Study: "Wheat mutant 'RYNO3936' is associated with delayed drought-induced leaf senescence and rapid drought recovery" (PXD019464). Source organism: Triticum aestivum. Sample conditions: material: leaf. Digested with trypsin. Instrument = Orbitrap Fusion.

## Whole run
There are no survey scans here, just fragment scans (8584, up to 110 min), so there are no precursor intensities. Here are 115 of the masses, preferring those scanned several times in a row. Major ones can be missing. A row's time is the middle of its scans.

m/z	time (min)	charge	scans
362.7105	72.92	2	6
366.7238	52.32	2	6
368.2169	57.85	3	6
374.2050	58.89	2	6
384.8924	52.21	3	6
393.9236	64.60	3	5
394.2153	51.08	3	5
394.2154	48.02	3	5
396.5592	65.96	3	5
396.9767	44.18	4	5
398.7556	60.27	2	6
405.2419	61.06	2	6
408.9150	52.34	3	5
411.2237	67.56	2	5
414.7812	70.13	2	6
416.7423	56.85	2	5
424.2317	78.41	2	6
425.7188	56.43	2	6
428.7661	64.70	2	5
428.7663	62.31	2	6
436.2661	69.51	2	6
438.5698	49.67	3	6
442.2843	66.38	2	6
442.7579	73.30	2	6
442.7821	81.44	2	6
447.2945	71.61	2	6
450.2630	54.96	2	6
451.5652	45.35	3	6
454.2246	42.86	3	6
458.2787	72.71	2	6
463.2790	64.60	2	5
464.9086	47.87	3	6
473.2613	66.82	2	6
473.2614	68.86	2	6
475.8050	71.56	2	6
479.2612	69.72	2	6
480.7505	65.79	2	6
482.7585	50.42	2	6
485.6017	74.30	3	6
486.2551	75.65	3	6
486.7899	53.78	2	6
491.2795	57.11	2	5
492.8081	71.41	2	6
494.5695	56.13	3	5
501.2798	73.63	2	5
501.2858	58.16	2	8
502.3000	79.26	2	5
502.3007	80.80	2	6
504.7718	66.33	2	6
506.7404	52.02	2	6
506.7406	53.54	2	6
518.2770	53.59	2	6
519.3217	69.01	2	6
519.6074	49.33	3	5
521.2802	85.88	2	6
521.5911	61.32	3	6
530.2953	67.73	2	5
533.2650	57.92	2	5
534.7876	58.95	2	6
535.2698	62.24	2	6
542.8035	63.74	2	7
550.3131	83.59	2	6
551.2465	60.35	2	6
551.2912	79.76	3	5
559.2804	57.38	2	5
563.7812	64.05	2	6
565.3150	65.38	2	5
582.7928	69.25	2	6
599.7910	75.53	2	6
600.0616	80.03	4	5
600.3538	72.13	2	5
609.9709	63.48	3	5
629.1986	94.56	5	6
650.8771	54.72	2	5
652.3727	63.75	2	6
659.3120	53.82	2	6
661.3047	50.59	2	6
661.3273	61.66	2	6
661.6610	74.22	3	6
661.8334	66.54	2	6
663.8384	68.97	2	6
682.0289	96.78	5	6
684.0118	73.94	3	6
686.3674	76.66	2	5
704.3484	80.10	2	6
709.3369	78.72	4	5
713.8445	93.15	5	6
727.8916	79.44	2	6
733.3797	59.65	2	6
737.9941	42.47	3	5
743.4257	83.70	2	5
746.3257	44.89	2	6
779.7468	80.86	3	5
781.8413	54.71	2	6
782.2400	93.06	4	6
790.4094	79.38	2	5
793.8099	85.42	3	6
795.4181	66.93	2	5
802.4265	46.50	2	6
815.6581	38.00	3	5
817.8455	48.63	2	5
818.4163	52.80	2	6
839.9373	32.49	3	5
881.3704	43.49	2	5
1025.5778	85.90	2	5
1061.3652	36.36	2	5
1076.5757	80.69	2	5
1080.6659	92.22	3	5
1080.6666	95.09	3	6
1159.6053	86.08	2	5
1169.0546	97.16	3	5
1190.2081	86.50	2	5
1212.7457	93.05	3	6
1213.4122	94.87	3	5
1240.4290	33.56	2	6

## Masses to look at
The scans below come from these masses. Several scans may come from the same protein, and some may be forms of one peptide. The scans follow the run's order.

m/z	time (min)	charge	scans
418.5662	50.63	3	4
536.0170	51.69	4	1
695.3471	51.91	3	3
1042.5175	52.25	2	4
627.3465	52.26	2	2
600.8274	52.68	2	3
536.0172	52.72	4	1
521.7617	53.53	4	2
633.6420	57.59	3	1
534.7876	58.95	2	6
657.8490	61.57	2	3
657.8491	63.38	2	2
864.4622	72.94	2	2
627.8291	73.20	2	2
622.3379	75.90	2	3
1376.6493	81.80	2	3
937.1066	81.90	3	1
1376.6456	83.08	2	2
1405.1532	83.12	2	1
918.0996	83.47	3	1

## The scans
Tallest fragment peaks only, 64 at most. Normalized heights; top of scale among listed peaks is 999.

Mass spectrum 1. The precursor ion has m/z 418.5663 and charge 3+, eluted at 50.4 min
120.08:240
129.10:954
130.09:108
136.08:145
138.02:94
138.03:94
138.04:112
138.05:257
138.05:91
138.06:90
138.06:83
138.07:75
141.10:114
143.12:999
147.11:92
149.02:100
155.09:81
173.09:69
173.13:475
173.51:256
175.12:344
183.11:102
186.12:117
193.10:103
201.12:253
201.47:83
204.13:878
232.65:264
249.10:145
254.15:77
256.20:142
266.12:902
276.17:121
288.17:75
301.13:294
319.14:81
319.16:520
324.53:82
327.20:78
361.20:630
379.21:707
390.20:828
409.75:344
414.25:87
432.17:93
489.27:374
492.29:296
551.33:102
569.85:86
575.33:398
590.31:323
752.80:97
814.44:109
Putative peptide: HQLITATVADGK - 99%
What each peak is:
* 129.10 = y1-H2O+
* 130.09 = y1-NH3+
* 147.11 = y1+
* 173.09 = int. TA
* 173.13 = int. TV-CO
* 183.11 = int. TV-H2O
* 186.12 = y2-H2O+
* 201.12 = int. TV
* 204.13 = y2+
* 249.10 = b2-NH3+
* 266.12 = b2+
* 288.17 = b5-H2O++
* 319.16 = y3+
* 361.20 = b3-H2O+
* 379.21 = b3+
* 390.20 = y4+
* 489.27 = y5+
* 492.29 = b4+
* 575.33 = b5-H2O+
* 590.31 = y6+

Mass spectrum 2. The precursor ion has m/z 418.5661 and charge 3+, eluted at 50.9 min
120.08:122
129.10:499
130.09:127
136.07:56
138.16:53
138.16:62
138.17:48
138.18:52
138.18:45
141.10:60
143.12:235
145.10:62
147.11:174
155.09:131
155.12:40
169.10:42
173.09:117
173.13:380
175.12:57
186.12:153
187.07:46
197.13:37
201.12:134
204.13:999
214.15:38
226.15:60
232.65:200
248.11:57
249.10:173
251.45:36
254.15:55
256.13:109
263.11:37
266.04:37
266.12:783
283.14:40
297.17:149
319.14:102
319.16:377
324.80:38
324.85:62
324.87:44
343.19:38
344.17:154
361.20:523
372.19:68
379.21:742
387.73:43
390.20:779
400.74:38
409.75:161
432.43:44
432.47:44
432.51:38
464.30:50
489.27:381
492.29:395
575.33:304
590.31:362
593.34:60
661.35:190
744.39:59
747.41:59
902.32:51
Same precursor as scan 1 and at about the same time. Recurring here: scan 1's b3+, b4+, y1+, y2+, y3+, y4+, y5+ and y6+.
Putative peptide: HQLITATVADGK - 99%
What each peak is:
* 129.10 = y1-H2O+
* 130.09 = y1-NH3+
* 145.10 = int. TA-CO
* 147.11 = y1+
* 173.09 = int. TA
* 173.13 = int. TV-CO
* 186.12 = y2-H2O+
* 187.07 = int. AD
* 201.12 = int. TV
* 204.13 = y2+
* 248.11 = b2-H2O+
* 249.10 = b2-NH3+
* 266.12 = b2+
* 297.17 = b5++
* 319.16 = y3+
* 361.20 = b3-H2O+
* 372.19 = y4-H2O+
* 379.21 = b3+
* 390.20 = y4+
* 464.30 = a4+
* 489.27 = y5+
* 492.29 = b4+
* 575.33 = b5-H2O+
* 590.31 = y6+
* 593.34 = b5+
* 661.35 = y7+
* 744.39 = y8-H2O+
* 747.41 = b7-H2O+

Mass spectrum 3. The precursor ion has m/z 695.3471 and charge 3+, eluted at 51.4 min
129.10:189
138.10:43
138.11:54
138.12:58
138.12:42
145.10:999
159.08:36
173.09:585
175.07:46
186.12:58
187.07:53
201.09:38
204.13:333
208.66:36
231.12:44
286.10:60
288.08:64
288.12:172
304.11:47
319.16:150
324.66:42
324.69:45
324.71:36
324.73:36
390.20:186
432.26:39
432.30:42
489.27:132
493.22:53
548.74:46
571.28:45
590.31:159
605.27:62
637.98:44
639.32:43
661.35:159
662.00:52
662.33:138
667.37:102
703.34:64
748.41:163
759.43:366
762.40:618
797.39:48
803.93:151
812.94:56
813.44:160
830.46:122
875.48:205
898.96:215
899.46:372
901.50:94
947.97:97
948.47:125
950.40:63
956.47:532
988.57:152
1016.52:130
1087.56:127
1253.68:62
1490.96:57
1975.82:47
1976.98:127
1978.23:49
Compared with scan 1, the neutral mass is about 830.34 Da heavier. Recurring here: scan 1's y2+, y3+, y4+, y5+ and y6+.
Putative peptide: TADGDEGGKHQLITATVADGK - 99%
What each peak is:
* 129.10 = y1-H2O+
* 145.10 = a2+
* 159.08 = int. AD-CO
* 173.09 = b2+
* 186.12 = y2-H2O+
* 187.07 = int. AD
* 204.13 = y2+
* 288.08 = int. DGD
* 288.12 = b3+
* 319.16 = y3+
* 390.20 = y4+
* 489.27 = y5+
* 548.74 = b11++
* 590.31 = y6+
* 605.27 = b12++
* 637.98 = y19+++
* 661.35 = y7+
* 703.34 = b14-H2O++
* 748.41 = y15++
* 762.40 = y8+
* 803.93 = y16-H2O++
* 812.94 = y16++
* 875.48 = y9+
* 898.96 = y18++
* 899.46 = y18++ M+1
* 950.40 = b10-H2O+
* 956.47 = y19++
* 988.57 = y10+
* 1253.68 = y12+

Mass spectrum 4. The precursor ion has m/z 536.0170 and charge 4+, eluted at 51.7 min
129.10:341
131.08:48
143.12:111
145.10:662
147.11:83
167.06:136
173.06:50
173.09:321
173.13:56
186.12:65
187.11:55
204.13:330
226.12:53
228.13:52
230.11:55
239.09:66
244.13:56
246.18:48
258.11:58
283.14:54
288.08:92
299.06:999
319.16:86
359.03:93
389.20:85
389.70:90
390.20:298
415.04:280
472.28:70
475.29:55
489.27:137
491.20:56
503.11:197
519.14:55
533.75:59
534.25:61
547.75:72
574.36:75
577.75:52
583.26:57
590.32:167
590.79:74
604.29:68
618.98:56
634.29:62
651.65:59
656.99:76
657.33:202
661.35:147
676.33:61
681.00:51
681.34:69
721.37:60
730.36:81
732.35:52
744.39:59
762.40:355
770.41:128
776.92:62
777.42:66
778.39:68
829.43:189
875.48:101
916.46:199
Compared with scan 3, the neutral mass is about 57.02 Da heavier. Recurring here: scan 3's y2+, y3+, y4+, y5+, y6+, y7+, y8+ and y9+. Shifted by that mass, divided by the ion's charge: that scan's y15++ to 776.92, y19+++ to 656.99.
Putative peptide: TADGDEGGKH[Carbamidomethyl]QLITATVADGK - 55%; or [Carbamidomethyl]-TADGDEGGKHQLITATVADGK - 10%
Positional isomers that this scan does not fully resolve.
What each peak is, assuming the first:
* 129.10 = y1-H2O+
* 145.10 = a2+
* 147.11 = y1+
* 173.09 = b2+
* 186.12 = y2-H2O+
* 187.11 = y2-NH3+
* 204.13 = y2+
* 288.08 = int. DGD
* 319.16 = y3+
* 390.20 = y4+
* 489.27 = y5+
* 590.32 = y6+
* 656.99 = y19+++
* 661.35 = y7+
* 744.39 = y8-H2O+
* 762.40 = y8+
* 776.92 = y15++
* 777.42 = y15++ M+1
* 875.48 = y9+

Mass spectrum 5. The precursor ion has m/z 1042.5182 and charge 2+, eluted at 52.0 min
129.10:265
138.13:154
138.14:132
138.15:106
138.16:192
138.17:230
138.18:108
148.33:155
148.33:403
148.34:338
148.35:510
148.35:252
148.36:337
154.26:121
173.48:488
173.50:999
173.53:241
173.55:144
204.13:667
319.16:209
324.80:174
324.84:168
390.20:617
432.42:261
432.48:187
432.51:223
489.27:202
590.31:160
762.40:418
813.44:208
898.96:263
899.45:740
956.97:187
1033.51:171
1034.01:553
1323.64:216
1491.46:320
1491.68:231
The same neutral mass as scan 3, at another charge. Shared peaks include scan 3's y2+, y3+, y4+, y5+, y6+, y8+ and y18++.
Putative peptide: TADGDEGGKHQLITATVADGK - 90%
What each peak is:
* 129.10 = y1-H2O+
* 204.13 = y2+
* 319.16 = y3+
* 390.20 = y4+
* 489.27 = y5+
* 590.31 = y6+
* 762.40 = y8+
* 898.96 = y18++
* 1033.51 = precursor-H2O++

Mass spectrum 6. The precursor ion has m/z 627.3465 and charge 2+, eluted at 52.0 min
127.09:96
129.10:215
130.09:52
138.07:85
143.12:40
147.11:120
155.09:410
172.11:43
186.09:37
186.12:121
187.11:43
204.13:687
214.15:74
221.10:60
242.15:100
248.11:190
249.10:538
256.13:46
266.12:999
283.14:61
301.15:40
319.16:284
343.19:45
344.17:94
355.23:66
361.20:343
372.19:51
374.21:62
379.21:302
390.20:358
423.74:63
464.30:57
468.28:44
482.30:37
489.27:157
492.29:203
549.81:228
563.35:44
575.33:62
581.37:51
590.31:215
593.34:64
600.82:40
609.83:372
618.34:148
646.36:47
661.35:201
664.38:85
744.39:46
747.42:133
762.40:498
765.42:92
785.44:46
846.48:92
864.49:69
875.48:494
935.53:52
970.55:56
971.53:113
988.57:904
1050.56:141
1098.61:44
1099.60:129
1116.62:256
The same neutral mass as scan 1, at another charge, but 2 min later. Shared peaks include that scan's b3+, b4+, y1+, y2+, y3+, y4+, y5+ and y6+.
Putative peptide: HQLITATVADGK - 99%
What each peak is:
* 129.10 = y1-H2O+
* 130.09 = y1-NH3+
* 147.11 = y1+
* 186.12 = y2-H2O+
* 187.11 = y2-NH3+
* 204.13 = y2+
* 214.15 = int. QL-CO
* 242.15 = int. QL
* 248.11 = b2-H2O+
* 249.10 = b2-NH3+
* 266.12 = b2+
* 301.15 = y3-H2O+
* 319.16 = y3+
* 355.23 = int. QLI
* 361.20 = b3-H2O+
* 372.19 = y4-H2O+
* 374.21 = b7-H2O++
* 379.21 = b3+
* 390.20 = y4+
* 423.74 = b8-H2O++
* 464.30 = a4+
* 489.27 = y5+
* 492.29 = b4+
* 549.81 = y11-H2O++
* 575.33 = b5-H2O+
* 590.31 = y6+
* 593.34 = b5+
* 618.34 = precursor-H2O++
* 646.36 = b6-H2O+
* 661.35 = y7+
* 664.38 = b6+
* 744.39 = y8-H2O+
* 747.42 = b7-H2O+
* 762.40 = y8+
* 765.42 = b7+
* 846.48 = b8-H2O+
* 864.49 = b8+
* 875.48 = y9+
* 935.53 = b9+
* 970.55 = y10-H2O+
* 988.57 = y10+
* 1050.56 = b10+
* 1098.61 = y11-H2O+
* 1099.60 = y11-NH3+
* 1116.62 = y11+

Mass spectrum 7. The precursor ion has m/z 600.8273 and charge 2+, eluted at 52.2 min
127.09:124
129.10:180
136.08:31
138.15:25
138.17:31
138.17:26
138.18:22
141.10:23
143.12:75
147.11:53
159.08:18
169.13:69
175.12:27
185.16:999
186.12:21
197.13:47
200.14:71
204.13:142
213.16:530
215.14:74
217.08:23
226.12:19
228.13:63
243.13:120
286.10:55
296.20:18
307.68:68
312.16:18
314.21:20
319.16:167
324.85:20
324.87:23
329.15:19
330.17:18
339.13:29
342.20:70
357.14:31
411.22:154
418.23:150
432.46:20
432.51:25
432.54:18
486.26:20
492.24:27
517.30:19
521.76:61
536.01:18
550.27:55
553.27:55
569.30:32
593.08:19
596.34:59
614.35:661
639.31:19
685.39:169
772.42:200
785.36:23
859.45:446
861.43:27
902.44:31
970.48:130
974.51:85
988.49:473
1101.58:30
Putative peptide: VLESSAPVVDGK - 99%
What each peak is:
* 129.10 = y1-H2O+
* 147.11 = y1+
* 159.08 = int. SA
* 169.13 = int. PV-CO
* 185.16 = a2+
* 186.12 = y2-H2O+
* 197.13 = int. PV
* 204.13 = y2+
* 213.16 = b2+
* 215.14 = int. LE-CO
* 217.08 = int. ES
* 243.13 = int. LE
* 296.20 = int. PVV
* 307.68 = y6++
* 312.16 = int. LES-H2O
* 314.21 = a3+
* 319.16 = y3+
* 330.17 = int. LES
* 342.20 = b3+
* 411.22 = b4-H2O+
* 418.23 = y4+
* 517.30 = y5+
* 569.30 = b6-H2O+
* 596.34 = y6-H2O+
* 614.35 = y6+
* 685.39 = y7+
* 772.42 = y8+
* 859.45 = y9+
* 970.48 = y10-H2O+
* 988.49 = y10+
* 1101.58 = y11+

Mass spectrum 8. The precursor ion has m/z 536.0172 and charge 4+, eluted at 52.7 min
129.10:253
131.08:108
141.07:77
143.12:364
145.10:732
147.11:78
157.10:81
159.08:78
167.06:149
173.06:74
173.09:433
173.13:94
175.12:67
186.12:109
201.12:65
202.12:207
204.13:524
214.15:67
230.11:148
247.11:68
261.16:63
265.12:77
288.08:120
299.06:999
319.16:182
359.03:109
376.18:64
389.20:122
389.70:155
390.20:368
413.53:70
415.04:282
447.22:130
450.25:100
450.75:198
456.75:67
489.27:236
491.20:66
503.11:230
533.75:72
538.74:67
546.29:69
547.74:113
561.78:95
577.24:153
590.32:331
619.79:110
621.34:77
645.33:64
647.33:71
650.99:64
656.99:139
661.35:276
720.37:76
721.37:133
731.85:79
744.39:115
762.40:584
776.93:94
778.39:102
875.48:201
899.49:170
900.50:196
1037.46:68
Putative peptide: TADGDEGGKH[Carbamidomethyl]QLITATVADGK - 35%; or [Carbamidomethyl]-TADGDEGGKHQLITATVADGK - 30%
Positional isomers that this scan does not fully resolve.
What each peak is, assuming the first:
* 129.10 = y1-H2O+
* 145.10 = a2+
* 147.11 = y1+
* 173.06 = int. DG
* 173.09 = b2+
* 173.13 = int. TV-CO
* 186.12 = y2-H2O+
* 201.12 = int. TV
* 204.13 = y2+
* 288.08 = int. DGD
* 319.16 = y3+
* 390.20 = y4+
* 489.27 = y5+
* 577.24 = b11++
* 590.32 = y6+
* 656.99 = y19+++
* 661.35 = y7+
* 731.85 = b14-H2O++
* 744.39 = y8-H2O+
* 762.40 = y8+
* 776.93 = y15++
* 875.48 = y9+

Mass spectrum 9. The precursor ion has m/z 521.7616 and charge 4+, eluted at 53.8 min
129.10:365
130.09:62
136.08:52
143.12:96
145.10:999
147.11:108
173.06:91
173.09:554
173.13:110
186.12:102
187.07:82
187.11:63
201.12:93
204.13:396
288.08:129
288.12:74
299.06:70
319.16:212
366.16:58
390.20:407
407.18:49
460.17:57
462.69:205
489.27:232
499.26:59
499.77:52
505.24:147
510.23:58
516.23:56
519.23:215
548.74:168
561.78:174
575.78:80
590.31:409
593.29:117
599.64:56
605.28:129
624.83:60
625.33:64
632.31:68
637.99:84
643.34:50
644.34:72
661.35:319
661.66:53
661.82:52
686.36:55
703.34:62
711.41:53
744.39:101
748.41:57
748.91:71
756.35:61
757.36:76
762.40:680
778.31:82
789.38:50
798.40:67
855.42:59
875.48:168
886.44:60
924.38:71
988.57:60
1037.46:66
Same neutral mass as scan 3, in a different charge state, but 2 min later. The peaks in common include that scan's y5+, y6+, y7+, y8+, y9+, y10+, y15++ and y19+++.
Putative peptide: TADGDEGGKHQLITATVADGK - 99%
What each peak is:
* 129.10 = y1-H2O+
* 130.09 = y1-NH3+
* 145.10 = a2+
* 147.11 = y1+
* 173.06 = int. DG
* 173.09 = b2+
* 173.13 = int. TV-CO
* 186.12 = y2-H2O+
* 187.07 = int. AD
* 187.11 = y2-NH3+
* 201.12 = int. TV
* 204.13 = y2+
* 288.08 = int. DGD
* 288.12 = b3+
* 319.16 = y3+
* 366.16 = b11+++
* 390.20 = y4+
* 407.18 = b9-H2O++
* 460.17 = b5+
* 489.27 = y5+
* 548.74 = b11++
* 590.31 = y6+
* 599.64 = y18+++
* 605.28 = b12++
* 637.99 = y19+++
* 643.34 = y7-H2O+
* 661.35 = y7+
* 661.66 = y20+++
* 661.82 = b13++
* 703.34 = b14-H2O++
* 744.39 = y8-H2O+
* 748.41 = y15++
* 748.91 = y15++ M+1
* 762.40 = y8+
* 789.38 = b16-H2O++
* 875.48 = y9+
* 988.57 = y10+

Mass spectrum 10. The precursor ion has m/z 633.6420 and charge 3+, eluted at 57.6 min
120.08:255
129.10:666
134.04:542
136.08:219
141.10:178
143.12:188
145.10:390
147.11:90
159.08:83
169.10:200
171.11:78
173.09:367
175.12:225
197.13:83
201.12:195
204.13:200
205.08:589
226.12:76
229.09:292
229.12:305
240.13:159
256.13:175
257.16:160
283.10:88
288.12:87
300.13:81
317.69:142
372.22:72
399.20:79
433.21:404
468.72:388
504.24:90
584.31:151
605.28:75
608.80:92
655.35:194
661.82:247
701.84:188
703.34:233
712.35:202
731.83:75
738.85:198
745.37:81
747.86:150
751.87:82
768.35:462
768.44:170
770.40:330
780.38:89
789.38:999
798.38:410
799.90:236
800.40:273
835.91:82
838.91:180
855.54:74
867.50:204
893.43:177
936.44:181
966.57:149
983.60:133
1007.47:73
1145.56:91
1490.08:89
Relative to scan 9, the neutral mass is about 185.11 Da lighter. The peaks in common include that scan's b2+, b3+, b12++ and b13++. Shifted by that mass: that scan's y3+ to 134.04 (y1+ here), y4+ to 205.08 (y2+ here).
Putative peptide: TADGDEGGKHQLITATVAD - 99%
What each peak is:
* 134.04 = y1+
* 145.10 = a2+
* 173.09 = b2+
* 205.08 = y2+
* 288.12 = b3+
* 605.28 = b12++
* 661.82 = b13++
* 703.34 = b14-H2O++
* 712.35 = b14++
* 738.85 = b15-H2O++
* 747.86 = b15++
* 789.38 = b16-H2O++
* 798.38 = b16++
* 838.91 = b17-H2O++

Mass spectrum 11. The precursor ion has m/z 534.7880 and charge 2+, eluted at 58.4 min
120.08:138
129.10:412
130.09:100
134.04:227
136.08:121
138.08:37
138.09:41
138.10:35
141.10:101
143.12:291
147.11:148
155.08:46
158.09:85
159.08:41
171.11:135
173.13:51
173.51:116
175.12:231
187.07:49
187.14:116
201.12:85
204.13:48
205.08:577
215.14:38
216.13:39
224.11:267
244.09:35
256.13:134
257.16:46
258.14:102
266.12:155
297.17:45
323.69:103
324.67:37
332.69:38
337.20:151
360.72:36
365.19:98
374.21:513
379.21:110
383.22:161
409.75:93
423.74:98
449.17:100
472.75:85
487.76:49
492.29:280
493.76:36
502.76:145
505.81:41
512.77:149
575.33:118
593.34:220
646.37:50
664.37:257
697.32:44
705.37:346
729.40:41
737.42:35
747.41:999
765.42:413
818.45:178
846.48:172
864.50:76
Relative to scan 2, the neutral mass is about 185.12 Da lighter. Recurring here: that scan's b2+, b3+, b4+, b5+ and b5++. Moved by the same mass: scan 2's y3+ to 134.04 (y1+ here), y4+ to 205.08 (y2+ here).
Putative peptide: HQLITATVAD - 99%
What each peak is:
* 134.04 = y1+
* 143.12 = int. VA-CO
* 171.11 = int. VA
* 173.13 = int. TV-CO
* 187.07 = y2-H2O+
* 187.14 = int. IT-CO
* 201.12 = int. TV
* 205.08 = y2+
* 215.14 = int. IT
* 266.12 = b2+
* 297.17 = b5++
* 323.69 = b6-H2O++
* 332.69 = b6++
* 374.21 = b7-H2O++
* 379.21 = b3+
* 383.22 = b7++
* 423.74 = b8-H2O++
* 492.29 = b4+
* 575.33 = b5-H2O+
* 593.34 = b5+
* 646.37 = b6-H2O+
* 664.37 = b6+
* 747.41 = b7-H2O+
* 765.42 = b7+
* 846.48 = b8-H2O+
* 864.50 = b8+

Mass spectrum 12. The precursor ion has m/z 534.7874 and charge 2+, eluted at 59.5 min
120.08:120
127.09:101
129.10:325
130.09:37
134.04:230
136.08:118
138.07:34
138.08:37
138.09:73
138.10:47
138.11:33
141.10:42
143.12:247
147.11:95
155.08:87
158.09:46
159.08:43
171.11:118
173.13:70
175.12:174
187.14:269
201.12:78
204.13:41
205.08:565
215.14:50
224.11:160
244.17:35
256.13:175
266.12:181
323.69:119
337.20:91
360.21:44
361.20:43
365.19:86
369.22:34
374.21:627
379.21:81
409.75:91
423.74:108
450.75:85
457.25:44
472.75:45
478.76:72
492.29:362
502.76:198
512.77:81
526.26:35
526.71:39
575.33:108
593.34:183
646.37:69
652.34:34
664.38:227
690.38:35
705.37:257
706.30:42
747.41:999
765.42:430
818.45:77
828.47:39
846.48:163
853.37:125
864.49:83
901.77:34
The same precursor as scan 11. Recurring here: scan 11's b3+, b4+, b5+, b6+, b7+, b8+, y1+ and y2+.
Putative peptide: HQLITATVAD - 99%
What each peak is:
* 134.04 = y1+
* 143.12 = int. VA-CO
* 171.11 = int. VA
* 173.13 = int. TV-CO
* 187.14 = int. IT-CO
* 201.12 = int. TV
* 205.08 = y2+
* 215.14 = int. IT
* 266.12 = b2+
* 323.69 = b6-H2O++
* 361.20 = b3-H2O+
* 374.21 = b7-H2O++
* 379.21 = b3+
* 423.74 = b8-H2O++
* 492.29 = b4+
* 575.33 = b5-H2O+
* 593.34 = b5+
* 646.37 = b6-H2O+
* 664.38 = b6+
* 747.41 = b7-H2O+
* 765.42 = b7+
* 846.48 = b8-H2O+
* 864.49 = b8+

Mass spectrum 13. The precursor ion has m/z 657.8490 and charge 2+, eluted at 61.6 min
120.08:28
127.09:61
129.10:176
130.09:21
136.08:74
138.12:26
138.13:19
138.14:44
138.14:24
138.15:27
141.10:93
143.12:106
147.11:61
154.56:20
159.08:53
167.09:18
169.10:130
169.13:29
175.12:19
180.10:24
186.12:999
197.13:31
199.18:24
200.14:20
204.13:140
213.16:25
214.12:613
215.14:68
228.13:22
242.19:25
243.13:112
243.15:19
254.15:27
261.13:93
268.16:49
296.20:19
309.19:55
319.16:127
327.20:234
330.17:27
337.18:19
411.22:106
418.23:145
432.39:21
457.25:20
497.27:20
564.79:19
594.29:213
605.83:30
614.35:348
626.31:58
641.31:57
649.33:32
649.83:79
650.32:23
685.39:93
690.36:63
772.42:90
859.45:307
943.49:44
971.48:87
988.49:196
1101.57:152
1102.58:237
Compared with scan 7, the neutral mass is about 114.04 Da heavier. Shared peaks include that scan's y3+, y4+, y6+, y7+, y8+, y9+, y10+ and y11+. Moved by the same mass: that scan's b2+ to 327.20 (b3+ here).
Putative peptide: NVLESSAPVVDGK - 99%
What each peak is:
* 129.10 = y1-H2O+
* 130.09 = y1-NH3+
* 141.10 = int. AP-CO
* 147.11 = y1+
* 159.08 = int. SA
* 169.10 = int. AP
* 169.13 = int. PV-CO
* 186.12 = a2+
* 197.13 = int. PV
* 204.13 = y2+
* 213.16 = int. VL
* 214.12 = b2+
* 215.14 = int. LE-CO
* 243.13 = int. LE
* 268.16 = int. APV
* 296.20 = int. PVV
* 309.19 = b3-H2O+
* 319.16 = y3+
* 327.20 = b3+
* 330.17 = int. LES
* 411.22 = int. PVVD
* 418.23 = y4+
* 614.35 = y6+
* 649.33 = precursor-NH3++
* 685.39 = y7+
* 772.42 = y8+
* 859.45 = y9+
* 988.49 = y10+
* 1101.57 = y11+

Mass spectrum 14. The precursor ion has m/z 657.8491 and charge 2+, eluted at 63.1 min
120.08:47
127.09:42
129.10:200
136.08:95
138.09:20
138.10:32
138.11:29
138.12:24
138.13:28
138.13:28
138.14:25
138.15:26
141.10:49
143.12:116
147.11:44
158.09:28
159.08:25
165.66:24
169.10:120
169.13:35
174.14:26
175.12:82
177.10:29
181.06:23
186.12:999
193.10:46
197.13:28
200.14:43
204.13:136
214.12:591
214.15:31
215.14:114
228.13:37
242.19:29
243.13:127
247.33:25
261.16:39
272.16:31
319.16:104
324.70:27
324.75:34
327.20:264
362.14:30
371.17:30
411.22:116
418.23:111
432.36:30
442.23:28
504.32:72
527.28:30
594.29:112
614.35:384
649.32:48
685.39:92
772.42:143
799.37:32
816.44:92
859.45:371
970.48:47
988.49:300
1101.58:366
Same precursor as scan 13, but 2 min later. The peaks in common include scan 13's y3+, y4+, y6+, y7+, y8+, y9+, y10+ and y11+.
Putative peptide: NVLESSAPVVDGK - 99%
What each peak is:
* 129.10 = y1-H2O+
* 141.10 = int. AP-CO
* 147.11 = y1+
* 159.08 = int. SA
* 169.10 = int. AP
* 169.13 = int. PV-CO
* 186.12 = a2+
* 197.13 = int. PV
* 204.13 = y2+
* 214.12 = b2+
* 215.14 = int. LE-CO
* 243.13 = int. LE
* 319.16 = y3+
* 327.20 = b3+
* 411.22 = int. PVVD
* 418.23 = y4+
* 614.35 = y6+
* 685.39 = y7+
* 772.42 = y8+
* 859.45 = y9+
* 970.48 = y10-H2O+
* 988.49 = y10+
* 1101.58 = y11+

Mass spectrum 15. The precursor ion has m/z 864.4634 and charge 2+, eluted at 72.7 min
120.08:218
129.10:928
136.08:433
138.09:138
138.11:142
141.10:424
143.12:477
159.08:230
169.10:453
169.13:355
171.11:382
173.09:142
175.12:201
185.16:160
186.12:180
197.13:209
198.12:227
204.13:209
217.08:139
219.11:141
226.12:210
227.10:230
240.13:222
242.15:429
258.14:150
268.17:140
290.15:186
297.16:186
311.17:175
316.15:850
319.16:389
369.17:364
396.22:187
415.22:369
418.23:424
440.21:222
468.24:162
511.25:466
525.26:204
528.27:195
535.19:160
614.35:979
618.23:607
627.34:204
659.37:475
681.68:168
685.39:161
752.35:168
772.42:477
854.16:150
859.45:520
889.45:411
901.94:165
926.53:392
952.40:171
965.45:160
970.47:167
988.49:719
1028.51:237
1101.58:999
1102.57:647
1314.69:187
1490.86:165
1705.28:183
Against scan 14, this peptide measures about 413.23 Da heavier. Shared peaks include scan 14's y3+, y4+, y6+, y7+, y8+, y9+, y10+ and y11+. Moved by the same mass: that scan's b2+ to 627.34 (b7+ here).
Putative peptide: AVATANVLESSAPVVDGK - 99%
What each peak is:
* 129.10 = y1-H2O+
* 143.12 = a2+
* 171.11 = b2+
* 186.12 = y2-H2O+
* 204.13 = y2+
* 242.15 = b3+
* 268.17 = int. APV
* 319.16 = y3+
* 396.22 = b5-H2O+
* 418.23 = y4+
* 468.24 = int. PVVDG
* 511.25 = b6-NH3+
* 528.27 = b6+
* 614.35 = y6+
* 627.34 = b7+
* 685.39 = y7+
* 772.42 = y8+
* 859.45 = y9+
* 988.49 = y10+
* 1101.58 = y11+
* 1314.69 = y13+

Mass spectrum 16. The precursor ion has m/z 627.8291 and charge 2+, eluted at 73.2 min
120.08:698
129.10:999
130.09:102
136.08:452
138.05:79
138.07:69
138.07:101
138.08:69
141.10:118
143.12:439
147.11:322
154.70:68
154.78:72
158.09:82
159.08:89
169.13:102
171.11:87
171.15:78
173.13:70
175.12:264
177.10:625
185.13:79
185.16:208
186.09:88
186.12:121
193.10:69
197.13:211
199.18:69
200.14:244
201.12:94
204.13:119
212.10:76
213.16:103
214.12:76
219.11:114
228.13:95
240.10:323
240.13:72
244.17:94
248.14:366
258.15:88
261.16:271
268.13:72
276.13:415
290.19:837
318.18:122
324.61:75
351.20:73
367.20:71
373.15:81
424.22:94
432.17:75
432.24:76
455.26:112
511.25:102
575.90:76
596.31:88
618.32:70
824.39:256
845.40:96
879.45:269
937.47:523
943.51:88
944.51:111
Putative peptide: GFLLGQQSYGGK - 99%
What each peak is:
* 120.08 = imm F
* 129.10 = y1-H2O+
* 130.09 = y1-NH3+
* 136.08 = imm Y
* 147.11 = y1+
* 177.10 = a2+
* 186.12 = y2-H2O+
* 204.13 = y2+
* 261.16 = y3+
* 290.19 = a3+
* 318.18 = b3+
* 424.22 = y4+
* 511.25 = y5+
* 824.39 = y8+
* 937.47 = y9+

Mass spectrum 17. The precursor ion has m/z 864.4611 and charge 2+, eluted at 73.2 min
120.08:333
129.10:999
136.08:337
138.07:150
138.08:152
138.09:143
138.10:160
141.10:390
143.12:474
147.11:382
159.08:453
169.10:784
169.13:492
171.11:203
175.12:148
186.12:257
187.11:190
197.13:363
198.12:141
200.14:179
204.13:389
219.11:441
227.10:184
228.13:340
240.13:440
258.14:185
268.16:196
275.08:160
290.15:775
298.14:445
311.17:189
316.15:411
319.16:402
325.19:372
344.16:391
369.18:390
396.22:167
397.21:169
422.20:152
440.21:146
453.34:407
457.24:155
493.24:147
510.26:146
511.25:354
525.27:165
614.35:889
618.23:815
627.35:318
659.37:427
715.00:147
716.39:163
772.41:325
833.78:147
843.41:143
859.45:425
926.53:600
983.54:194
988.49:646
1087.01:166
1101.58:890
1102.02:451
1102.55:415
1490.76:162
Same precursor as scan 15. Recurring here: scan 15's b7+, y2+, y3+, y6+, y8+, y9+, y10+ and y11+.
Putative peptide: AVATANVLESSAPVVDGK - 99%
What each peak is:
* 129.10 = y1-H2O+
* 143.12 = a2+
* 147.11 = y1+
* 171.11 = b2+
* 186.12 = y2-H2O+
* 187.11 = y2-NH3+
* 204.13 = y2+
* 268.16 = int. APV
* 319.16 = y3+
* 325.19 = b4-H2O+
* 396.22 = b5-H2O+
* 510.26 = b6-H2O+
* 511.25 = b6-NH3+
* 614.35 = y6+
* 627.35 = b7+
* 772.41 = y8+
* 859.45 = y9+
* 988.49 = y10+
* 1101.58 = y11+

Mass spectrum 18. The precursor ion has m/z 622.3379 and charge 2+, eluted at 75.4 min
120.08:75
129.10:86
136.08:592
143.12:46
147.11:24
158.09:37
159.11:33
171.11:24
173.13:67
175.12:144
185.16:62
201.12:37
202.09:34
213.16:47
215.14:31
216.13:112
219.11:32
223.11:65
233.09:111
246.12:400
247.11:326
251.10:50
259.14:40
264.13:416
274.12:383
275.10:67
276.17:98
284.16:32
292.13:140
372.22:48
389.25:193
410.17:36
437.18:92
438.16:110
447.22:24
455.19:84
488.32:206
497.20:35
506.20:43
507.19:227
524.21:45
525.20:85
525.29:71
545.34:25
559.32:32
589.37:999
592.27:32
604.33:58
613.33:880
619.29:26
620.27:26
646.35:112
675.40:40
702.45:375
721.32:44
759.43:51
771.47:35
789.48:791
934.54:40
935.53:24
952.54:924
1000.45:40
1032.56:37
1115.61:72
Putative peptide: QYYSITVLTR - 99%
What each peak is:
* 136.08 = imm Y
* 158.09 = y1-NH3+
* 173.13 = int. SI-CO
* 175.12 = y1+
* 185.16 = int. VL-CO
* 201.12 = int. SI
* 213.16 = int. VL
* 215.14 = int. IT
* 223.11 = int. YS-CO
* 233.09 = int. YS-H2O
* 251.10 = int. YS
* 259.14 = y2-NH3+
* 264.13 = a2+
* 274.12 = b2-H2O+
* 275.10 = b2-NH3+
* 276.17 = y2+
* 292.13 = b2+
* 372.22 = y3-NH3+
* 389.25 = y3+
* 437.18 = b3-H2O+
* 438.16 = b3-NH3+
* 455.19 = b3+
* 488.32 = y4+
* 524.21 = b4-H2O+
* 525.20 = b4-NH3+
* 589.37 = y5+
* 613.33 = precursor-H2O++
* 702.45 = y6+
* 771.47 = y7-H2O+
* 789.48 = y7+
* 934.54 = y8-H2O+
* 952.54 = y8+
* 1115.61 = y9+

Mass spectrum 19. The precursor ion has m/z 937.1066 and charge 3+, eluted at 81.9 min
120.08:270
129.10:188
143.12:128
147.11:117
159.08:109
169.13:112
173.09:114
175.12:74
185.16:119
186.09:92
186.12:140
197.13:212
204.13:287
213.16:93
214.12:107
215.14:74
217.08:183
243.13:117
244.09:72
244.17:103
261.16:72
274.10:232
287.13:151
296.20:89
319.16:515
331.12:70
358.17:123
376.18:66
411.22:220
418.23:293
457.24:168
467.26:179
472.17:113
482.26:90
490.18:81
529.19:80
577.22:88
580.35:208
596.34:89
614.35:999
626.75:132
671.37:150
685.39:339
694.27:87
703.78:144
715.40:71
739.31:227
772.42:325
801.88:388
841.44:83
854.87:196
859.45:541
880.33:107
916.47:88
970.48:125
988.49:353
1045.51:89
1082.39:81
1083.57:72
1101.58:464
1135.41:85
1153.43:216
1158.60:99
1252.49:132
Putative peptide: TDSEGGFE[Carbamidomethyl]SDAVATANVLESSAPVVDGK - 45%; or TDSE[Carbamidomethyl]GGFESDAVATANVLESSAPVVDGK - 10%; or TD[Carbamidomethyl]SEGGFESDAVATANVLESSAPVVDGK - 10%; or [Carbamidomethyl]-TDSEGGFESDAVATANVLESSAPVVDGK - 5%
Positional isomers that this scan does not fully resolve.
What each peak is, assuming the first:
* 120.08 = imm F
* 129.10 = y1-H2O+
* 147.11 = y1+
* 159.08 = int. SA
* 169.13 = int. PV-CO
* 173.09 = int. AT
* 185.16 = int. VL-CO
* 186.09 = int. AN
* 186.12 = y2-H2O+
* 197.13 = int. PV
* 204.13 = y2+
* 213.16 = int. VL
* 214.12 = int. NV
* 215.14 = int. LE-CO
* 217.08 = b2+
* 243.13 = int. LE
* 244.09 = int. EGG
* 274.10 = int. E[Carbamidomethyl]S
* 287.13 = int. TAN
* 296.20 = int. PVV
* 319.16 = y3+
* 331.12 = int. SEGG
* 358.17 = int. ATAN
* 411.22 = int. PVVD
* 418.23 = y4+
* 472.17 = b5-H2O+
* 490.18 = b5+
* 529.19 = b6-H2O+
* 596.34 = y6-H2O+
* 614.35 = y6+
* 685.39 = y7+
* 694.27 = b7+
* 772.42 = y8+
* 841.44 = y9-H2O+
* 859.45 = y9+
* 880.33 = b8+
* 970.48 = y10-H2O+
* 988.49 = y10+
* 1082.39 = b10+
* 1083.57 = y11-H2O+
* 1101.58 = y11+
* 1135.41 = b11-H2O+
* 1153.43 = b11+
* 1252.49 = b12+

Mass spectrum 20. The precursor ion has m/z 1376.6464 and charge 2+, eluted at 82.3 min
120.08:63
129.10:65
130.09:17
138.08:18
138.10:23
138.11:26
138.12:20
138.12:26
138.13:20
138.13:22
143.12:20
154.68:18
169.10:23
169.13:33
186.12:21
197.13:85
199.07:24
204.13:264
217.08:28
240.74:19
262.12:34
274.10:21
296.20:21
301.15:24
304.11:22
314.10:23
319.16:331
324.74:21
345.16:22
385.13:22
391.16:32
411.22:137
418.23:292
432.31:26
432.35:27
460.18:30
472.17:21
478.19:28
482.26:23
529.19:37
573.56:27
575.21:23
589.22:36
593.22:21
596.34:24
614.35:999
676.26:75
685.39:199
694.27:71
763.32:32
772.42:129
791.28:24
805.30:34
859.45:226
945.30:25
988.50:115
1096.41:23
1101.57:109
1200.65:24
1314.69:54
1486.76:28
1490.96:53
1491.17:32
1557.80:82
Compared with scan 15, the neutral mass is about 1024.37 Da heavier. Shared peaks include scan 15's y4+, y6+, y7+, y8+, y9+, y10+, y11+ and y13+.
Putative peptide: TDSEGGFESDAVATANVLESSAPVVDGK - 99%
What each peak is:
* 120.08 = imm F
* 129.10 = y1-H2O+
* 130.09 = y1-NH3+
* 169.10 = int. AP
* 169.13 = int. PV-CO
* 186.12 = y2-H2O+
* 197.13 = int. PV
* 199.07 = b2-H2O+
* 204.13 = y2+
* 217.08 = b2+
* 262.12 = int. GGF
* 274.10 = int. SEG
* 296.20 = int. PVV
* 301.15 = y3-H2O+
* 304.11 = b3+
* 319.16 = y3+
* 391.16 = int. EGGF
* 411.22 = int. PVVD
* 418.23 = y4+
* 472.17 = b5-H2O+
* 529.19 = b6-H2O+
* 596.34 = y6-H2O+
* 614.35 = y6+
* 676.26 = b7-H2O+
* 685.39 = y7+
* 694.27 = b7+
* 772.42 = y8+
* 805.30 = b8-H2O+
* 859.45 = y9+
* 988.50 = y10+
* 1096.41 = b11+
* 1101.57 = y11+
* 1200.65 = y12+
* 1314.69 = y13+
* 1486.76 = y15+
* 1557.80 = y16+

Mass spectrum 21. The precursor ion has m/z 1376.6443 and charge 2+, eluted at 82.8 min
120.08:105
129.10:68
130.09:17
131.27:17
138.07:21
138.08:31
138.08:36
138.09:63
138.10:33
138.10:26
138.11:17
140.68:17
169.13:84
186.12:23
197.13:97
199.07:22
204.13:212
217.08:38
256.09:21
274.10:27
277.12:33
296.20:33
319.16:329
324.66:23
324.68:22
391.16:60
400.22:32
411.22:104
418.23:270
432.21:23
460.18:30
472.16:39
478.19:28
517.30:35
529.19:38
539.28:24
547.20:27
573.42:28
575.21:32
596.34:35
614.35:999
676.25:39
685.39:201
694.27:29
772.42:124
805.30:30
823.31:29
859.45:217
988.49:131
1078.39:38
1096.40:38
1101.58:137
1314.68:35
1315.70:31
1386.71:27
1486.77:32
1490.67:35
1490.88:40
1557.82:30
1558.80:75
Same precursor as scan 20. Shared peaks include scan 20's y7+, y8+, y9+, y10+, y11+, y13+, y15+ and y16+.
Putative peptide: TDSEGGFESDAVATANVLESSAPVVDGK - 99%
What each peak is:
* 120.08 = imm F
* 129.10 = y1-H2O+
* 130.09 = y1-NH3+
* 169.13 = int. PV-CO
* 186.12 = y2-H2O+
* 197.13 = int. PV
* 199.07 = b2-H2O+
* 204.13 = y2+
* 217.08 = b2+
* 256.09 = int. SEG-H2O
* 274.10 = int. SEG
* 277.12 = int. FE
* 296.20 = int. PVV
* 319.16 = y3+
* 391.16 = int. EGGF
* 400.22 = y4-H2O+
* 411.22 = int. PVVD
* 418.23 = y4+
* 472.16 = b5-H2O+
* 517.30 = y5+
* 529.19 = b6-H2O+
* 547.20 = b6+
* 596.34 = y6-H2O+
* 614.35 = y6+
* 676.25 = b7-H2O+
* 685.39 = y7+
* 694.27 = b7+
* 772.42 = y8+
* 805.30 = b8-H2O+
* 823.31 = b8+
* 859.45 = y9+
* 988.49 = y10+
* 1078.39 = b11-H2O+
* 1096.40 = b11+
* 1101.58 = y11+
* 1314.68 = y13+
* 1486.77 = y15+
* 1557.82 = y16+

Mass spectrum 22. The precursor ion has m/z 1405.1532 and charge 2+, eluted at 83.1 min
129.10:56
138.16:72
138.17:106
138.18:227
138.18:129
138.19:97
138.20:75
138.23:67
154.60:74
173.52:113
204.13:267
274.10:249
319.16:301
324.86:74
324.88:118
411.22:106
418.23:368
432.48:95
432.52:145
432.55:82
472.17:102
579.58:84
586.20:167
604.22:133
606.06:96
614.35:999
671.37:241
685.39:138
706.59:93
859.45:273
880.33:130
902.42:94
Putative peptide: [Carbamidomethyl]-TDSEGGFESDAVATANVLESSAPVVDGK - 30%; or TD[Carbamidomethyl]SEGGFESDAVATANVLESSAPVVDGK - 5%
Positional isomers that this scan does not fully resolve.
What each peak is, assuming the first:
* 129.10 = y1-H2O+
* 204.13 = y2+
* 274.10 = b2+
* 319.16 = y3+
* 411.22 = int. PVVD
* 418.23 = y4+
* 472.17 = b4-H2O+
* 586.20 = b6-H2O+
* 604.22 = b6+
* 614.35 = y6+
* 685.39 = y7+
* 859.45 = y9+
* 880.33 = b8+

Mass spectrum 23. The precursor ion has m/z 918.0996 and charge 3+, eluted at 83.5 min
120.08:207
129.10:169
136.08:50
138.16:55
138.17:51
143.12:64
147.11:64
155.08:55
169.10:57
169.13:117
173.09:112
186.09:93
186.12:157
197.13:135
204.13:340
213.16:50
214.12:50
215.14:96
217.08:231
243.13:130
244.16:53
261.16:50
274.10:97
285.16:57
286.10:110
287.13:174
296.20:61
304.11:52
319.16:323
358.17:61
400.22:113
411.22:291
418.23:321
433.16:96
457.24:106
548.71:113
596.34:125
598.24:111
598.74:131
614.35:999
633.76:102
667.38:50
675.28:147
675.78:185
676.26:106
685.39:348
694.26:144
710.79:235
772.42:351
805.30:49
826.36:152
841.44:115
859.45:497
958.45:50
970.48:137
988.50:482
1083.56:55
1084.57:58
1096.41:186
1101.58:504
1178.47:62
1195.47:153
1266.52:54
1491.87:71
Same neutral mass as scan 20, in a different charge state. The peaks in common include that scan's y3+, y4+, y6+, y7+, y8+, y9+, y10+ and y11+.
Putative peptide: TDSEGGFESDAVATANVLESSAPVVDGK - 99%
What each peak is:
* 120.08 = imm F
* 129.10 = y1-H2O+
* 147.11 = y1+
* 155.08 = int. AT-H2O
* 169.10 = int. AP
* 169.13 = int. PV-CO
* 173.09 = int. AT
* 186.09 = int. AN
* 186.12 = y2-H2O+
* 197.13 = int. PV
* 204.13 = y2+
* 213.16 = int. VL
* 214.12 = int. NV
* 215.14 = int. LE-CO
* 217.08 = b2+
* 243.13 = int. LE
* 274.10 = int. SEG
* 285.16 = int. ANV
* 286.10 = b3-H2O+
* 287.13 = int. TAN
* 296.20 = int. PVV
* 304.11 = b3+
* 319.16 = y3+
* 358.17 = int. ATAN
* 400.22 = y4-H2O+
* 411.22 = int. PVVD
* 418.23 = y4+
* 433.16 = b4+
* 596.34 = y6-H2O+
* 614.35 = y6+
* 667.38 = y7-H2O+
* 676.26 = b7-H2O+
* 685.39 = y7+
* 694.26 = b7+
* 772.42 = y8+
* 805.30 = b8-H2O+
* 841.44 = y9-H2O+
* 859.45 = y9+
* 970.48 = y10-H2O+
* 988.50 = y10+
* 1083.56 = y11-H2O+
* 1084.57 = y11-H2O+ M+1
* 1096.41 = b11+
* 1101.58 = y11+
* 1195.47 = b12+
* 1266.52 = b13+

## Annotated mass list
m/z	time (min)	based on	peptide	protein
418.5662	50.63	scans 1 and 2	HQLITATVADGK	PSBP
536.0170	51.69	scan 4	TADGDEGGKH[Carbamidomethyl]QLITATVADGK (uncertain)	PSBP, if the peptide is right
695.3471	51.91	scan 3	TADGDEGGKHQLITATVADGK	PSBP
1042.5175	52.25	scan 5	TADGDEGGKHQLITATVADGK	PSBP
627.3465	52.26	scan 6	HQLITATVADGK	PSBP
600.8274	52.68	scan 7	VLESSAPVVDGK	PSBP
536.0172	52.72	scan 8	TADGDEGGKH[Carbamidomethyl]QLITATVADGK (only a guess)	PSBP, if the peptide is right
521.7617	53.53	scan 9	TADGDEGGKHQLITATVADGK	PSBP
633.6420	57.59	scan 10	TADGDEGGKHQLITATVAD	PSBP
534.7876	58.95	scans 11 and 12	HQLITATVAD	PSBP
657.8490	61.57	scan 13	NVLESSAPVVDGK	PSBP
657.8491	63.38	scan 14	NVLESSAPVVDGK	PSBP
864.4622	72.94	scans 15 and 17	AVATANVLESSAPVVDGK	PSBP
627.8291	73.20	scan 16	GFLLGQQSYGGK	PSBP
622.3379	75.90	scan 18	QYYSITVLTR	PSBP
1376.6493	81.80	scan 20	TDSEGGFESDAVATANVLESSAPVVDGK	PSBP
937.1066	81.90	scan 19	TDSEGGFE[Carbamidomethyl]SDAVATANVLESSAPVVDGK (only a guess)	PSBP, if the peptide is right
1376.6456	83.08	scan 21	TDSEGGFESDAVATANVLESSAPVVDGK	PSBP
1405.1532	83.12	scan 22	[Carbamidomethyl]-TDSEGGFESDAVATANVLESSAPVVDGK (only a guess)	PSBP, if the peptide is right
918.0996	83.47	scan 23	TDSEGGFESDAVATANVLESSAPVVDGK	PSBP

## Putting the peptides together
- Scans 1, 2, 3, 5, 6, 7, 9, 10, 11, 12, 13, 14, 15, 16, 17, 18, 20, 21 and 23: 10 peptides of Oxygen-evolving enhancer protein 2, chloroplastic (PSBP, Q00434). These scans cover residues 158-228 of its 258 residues. Scans 4, 8, 19 and 22 may belong here too.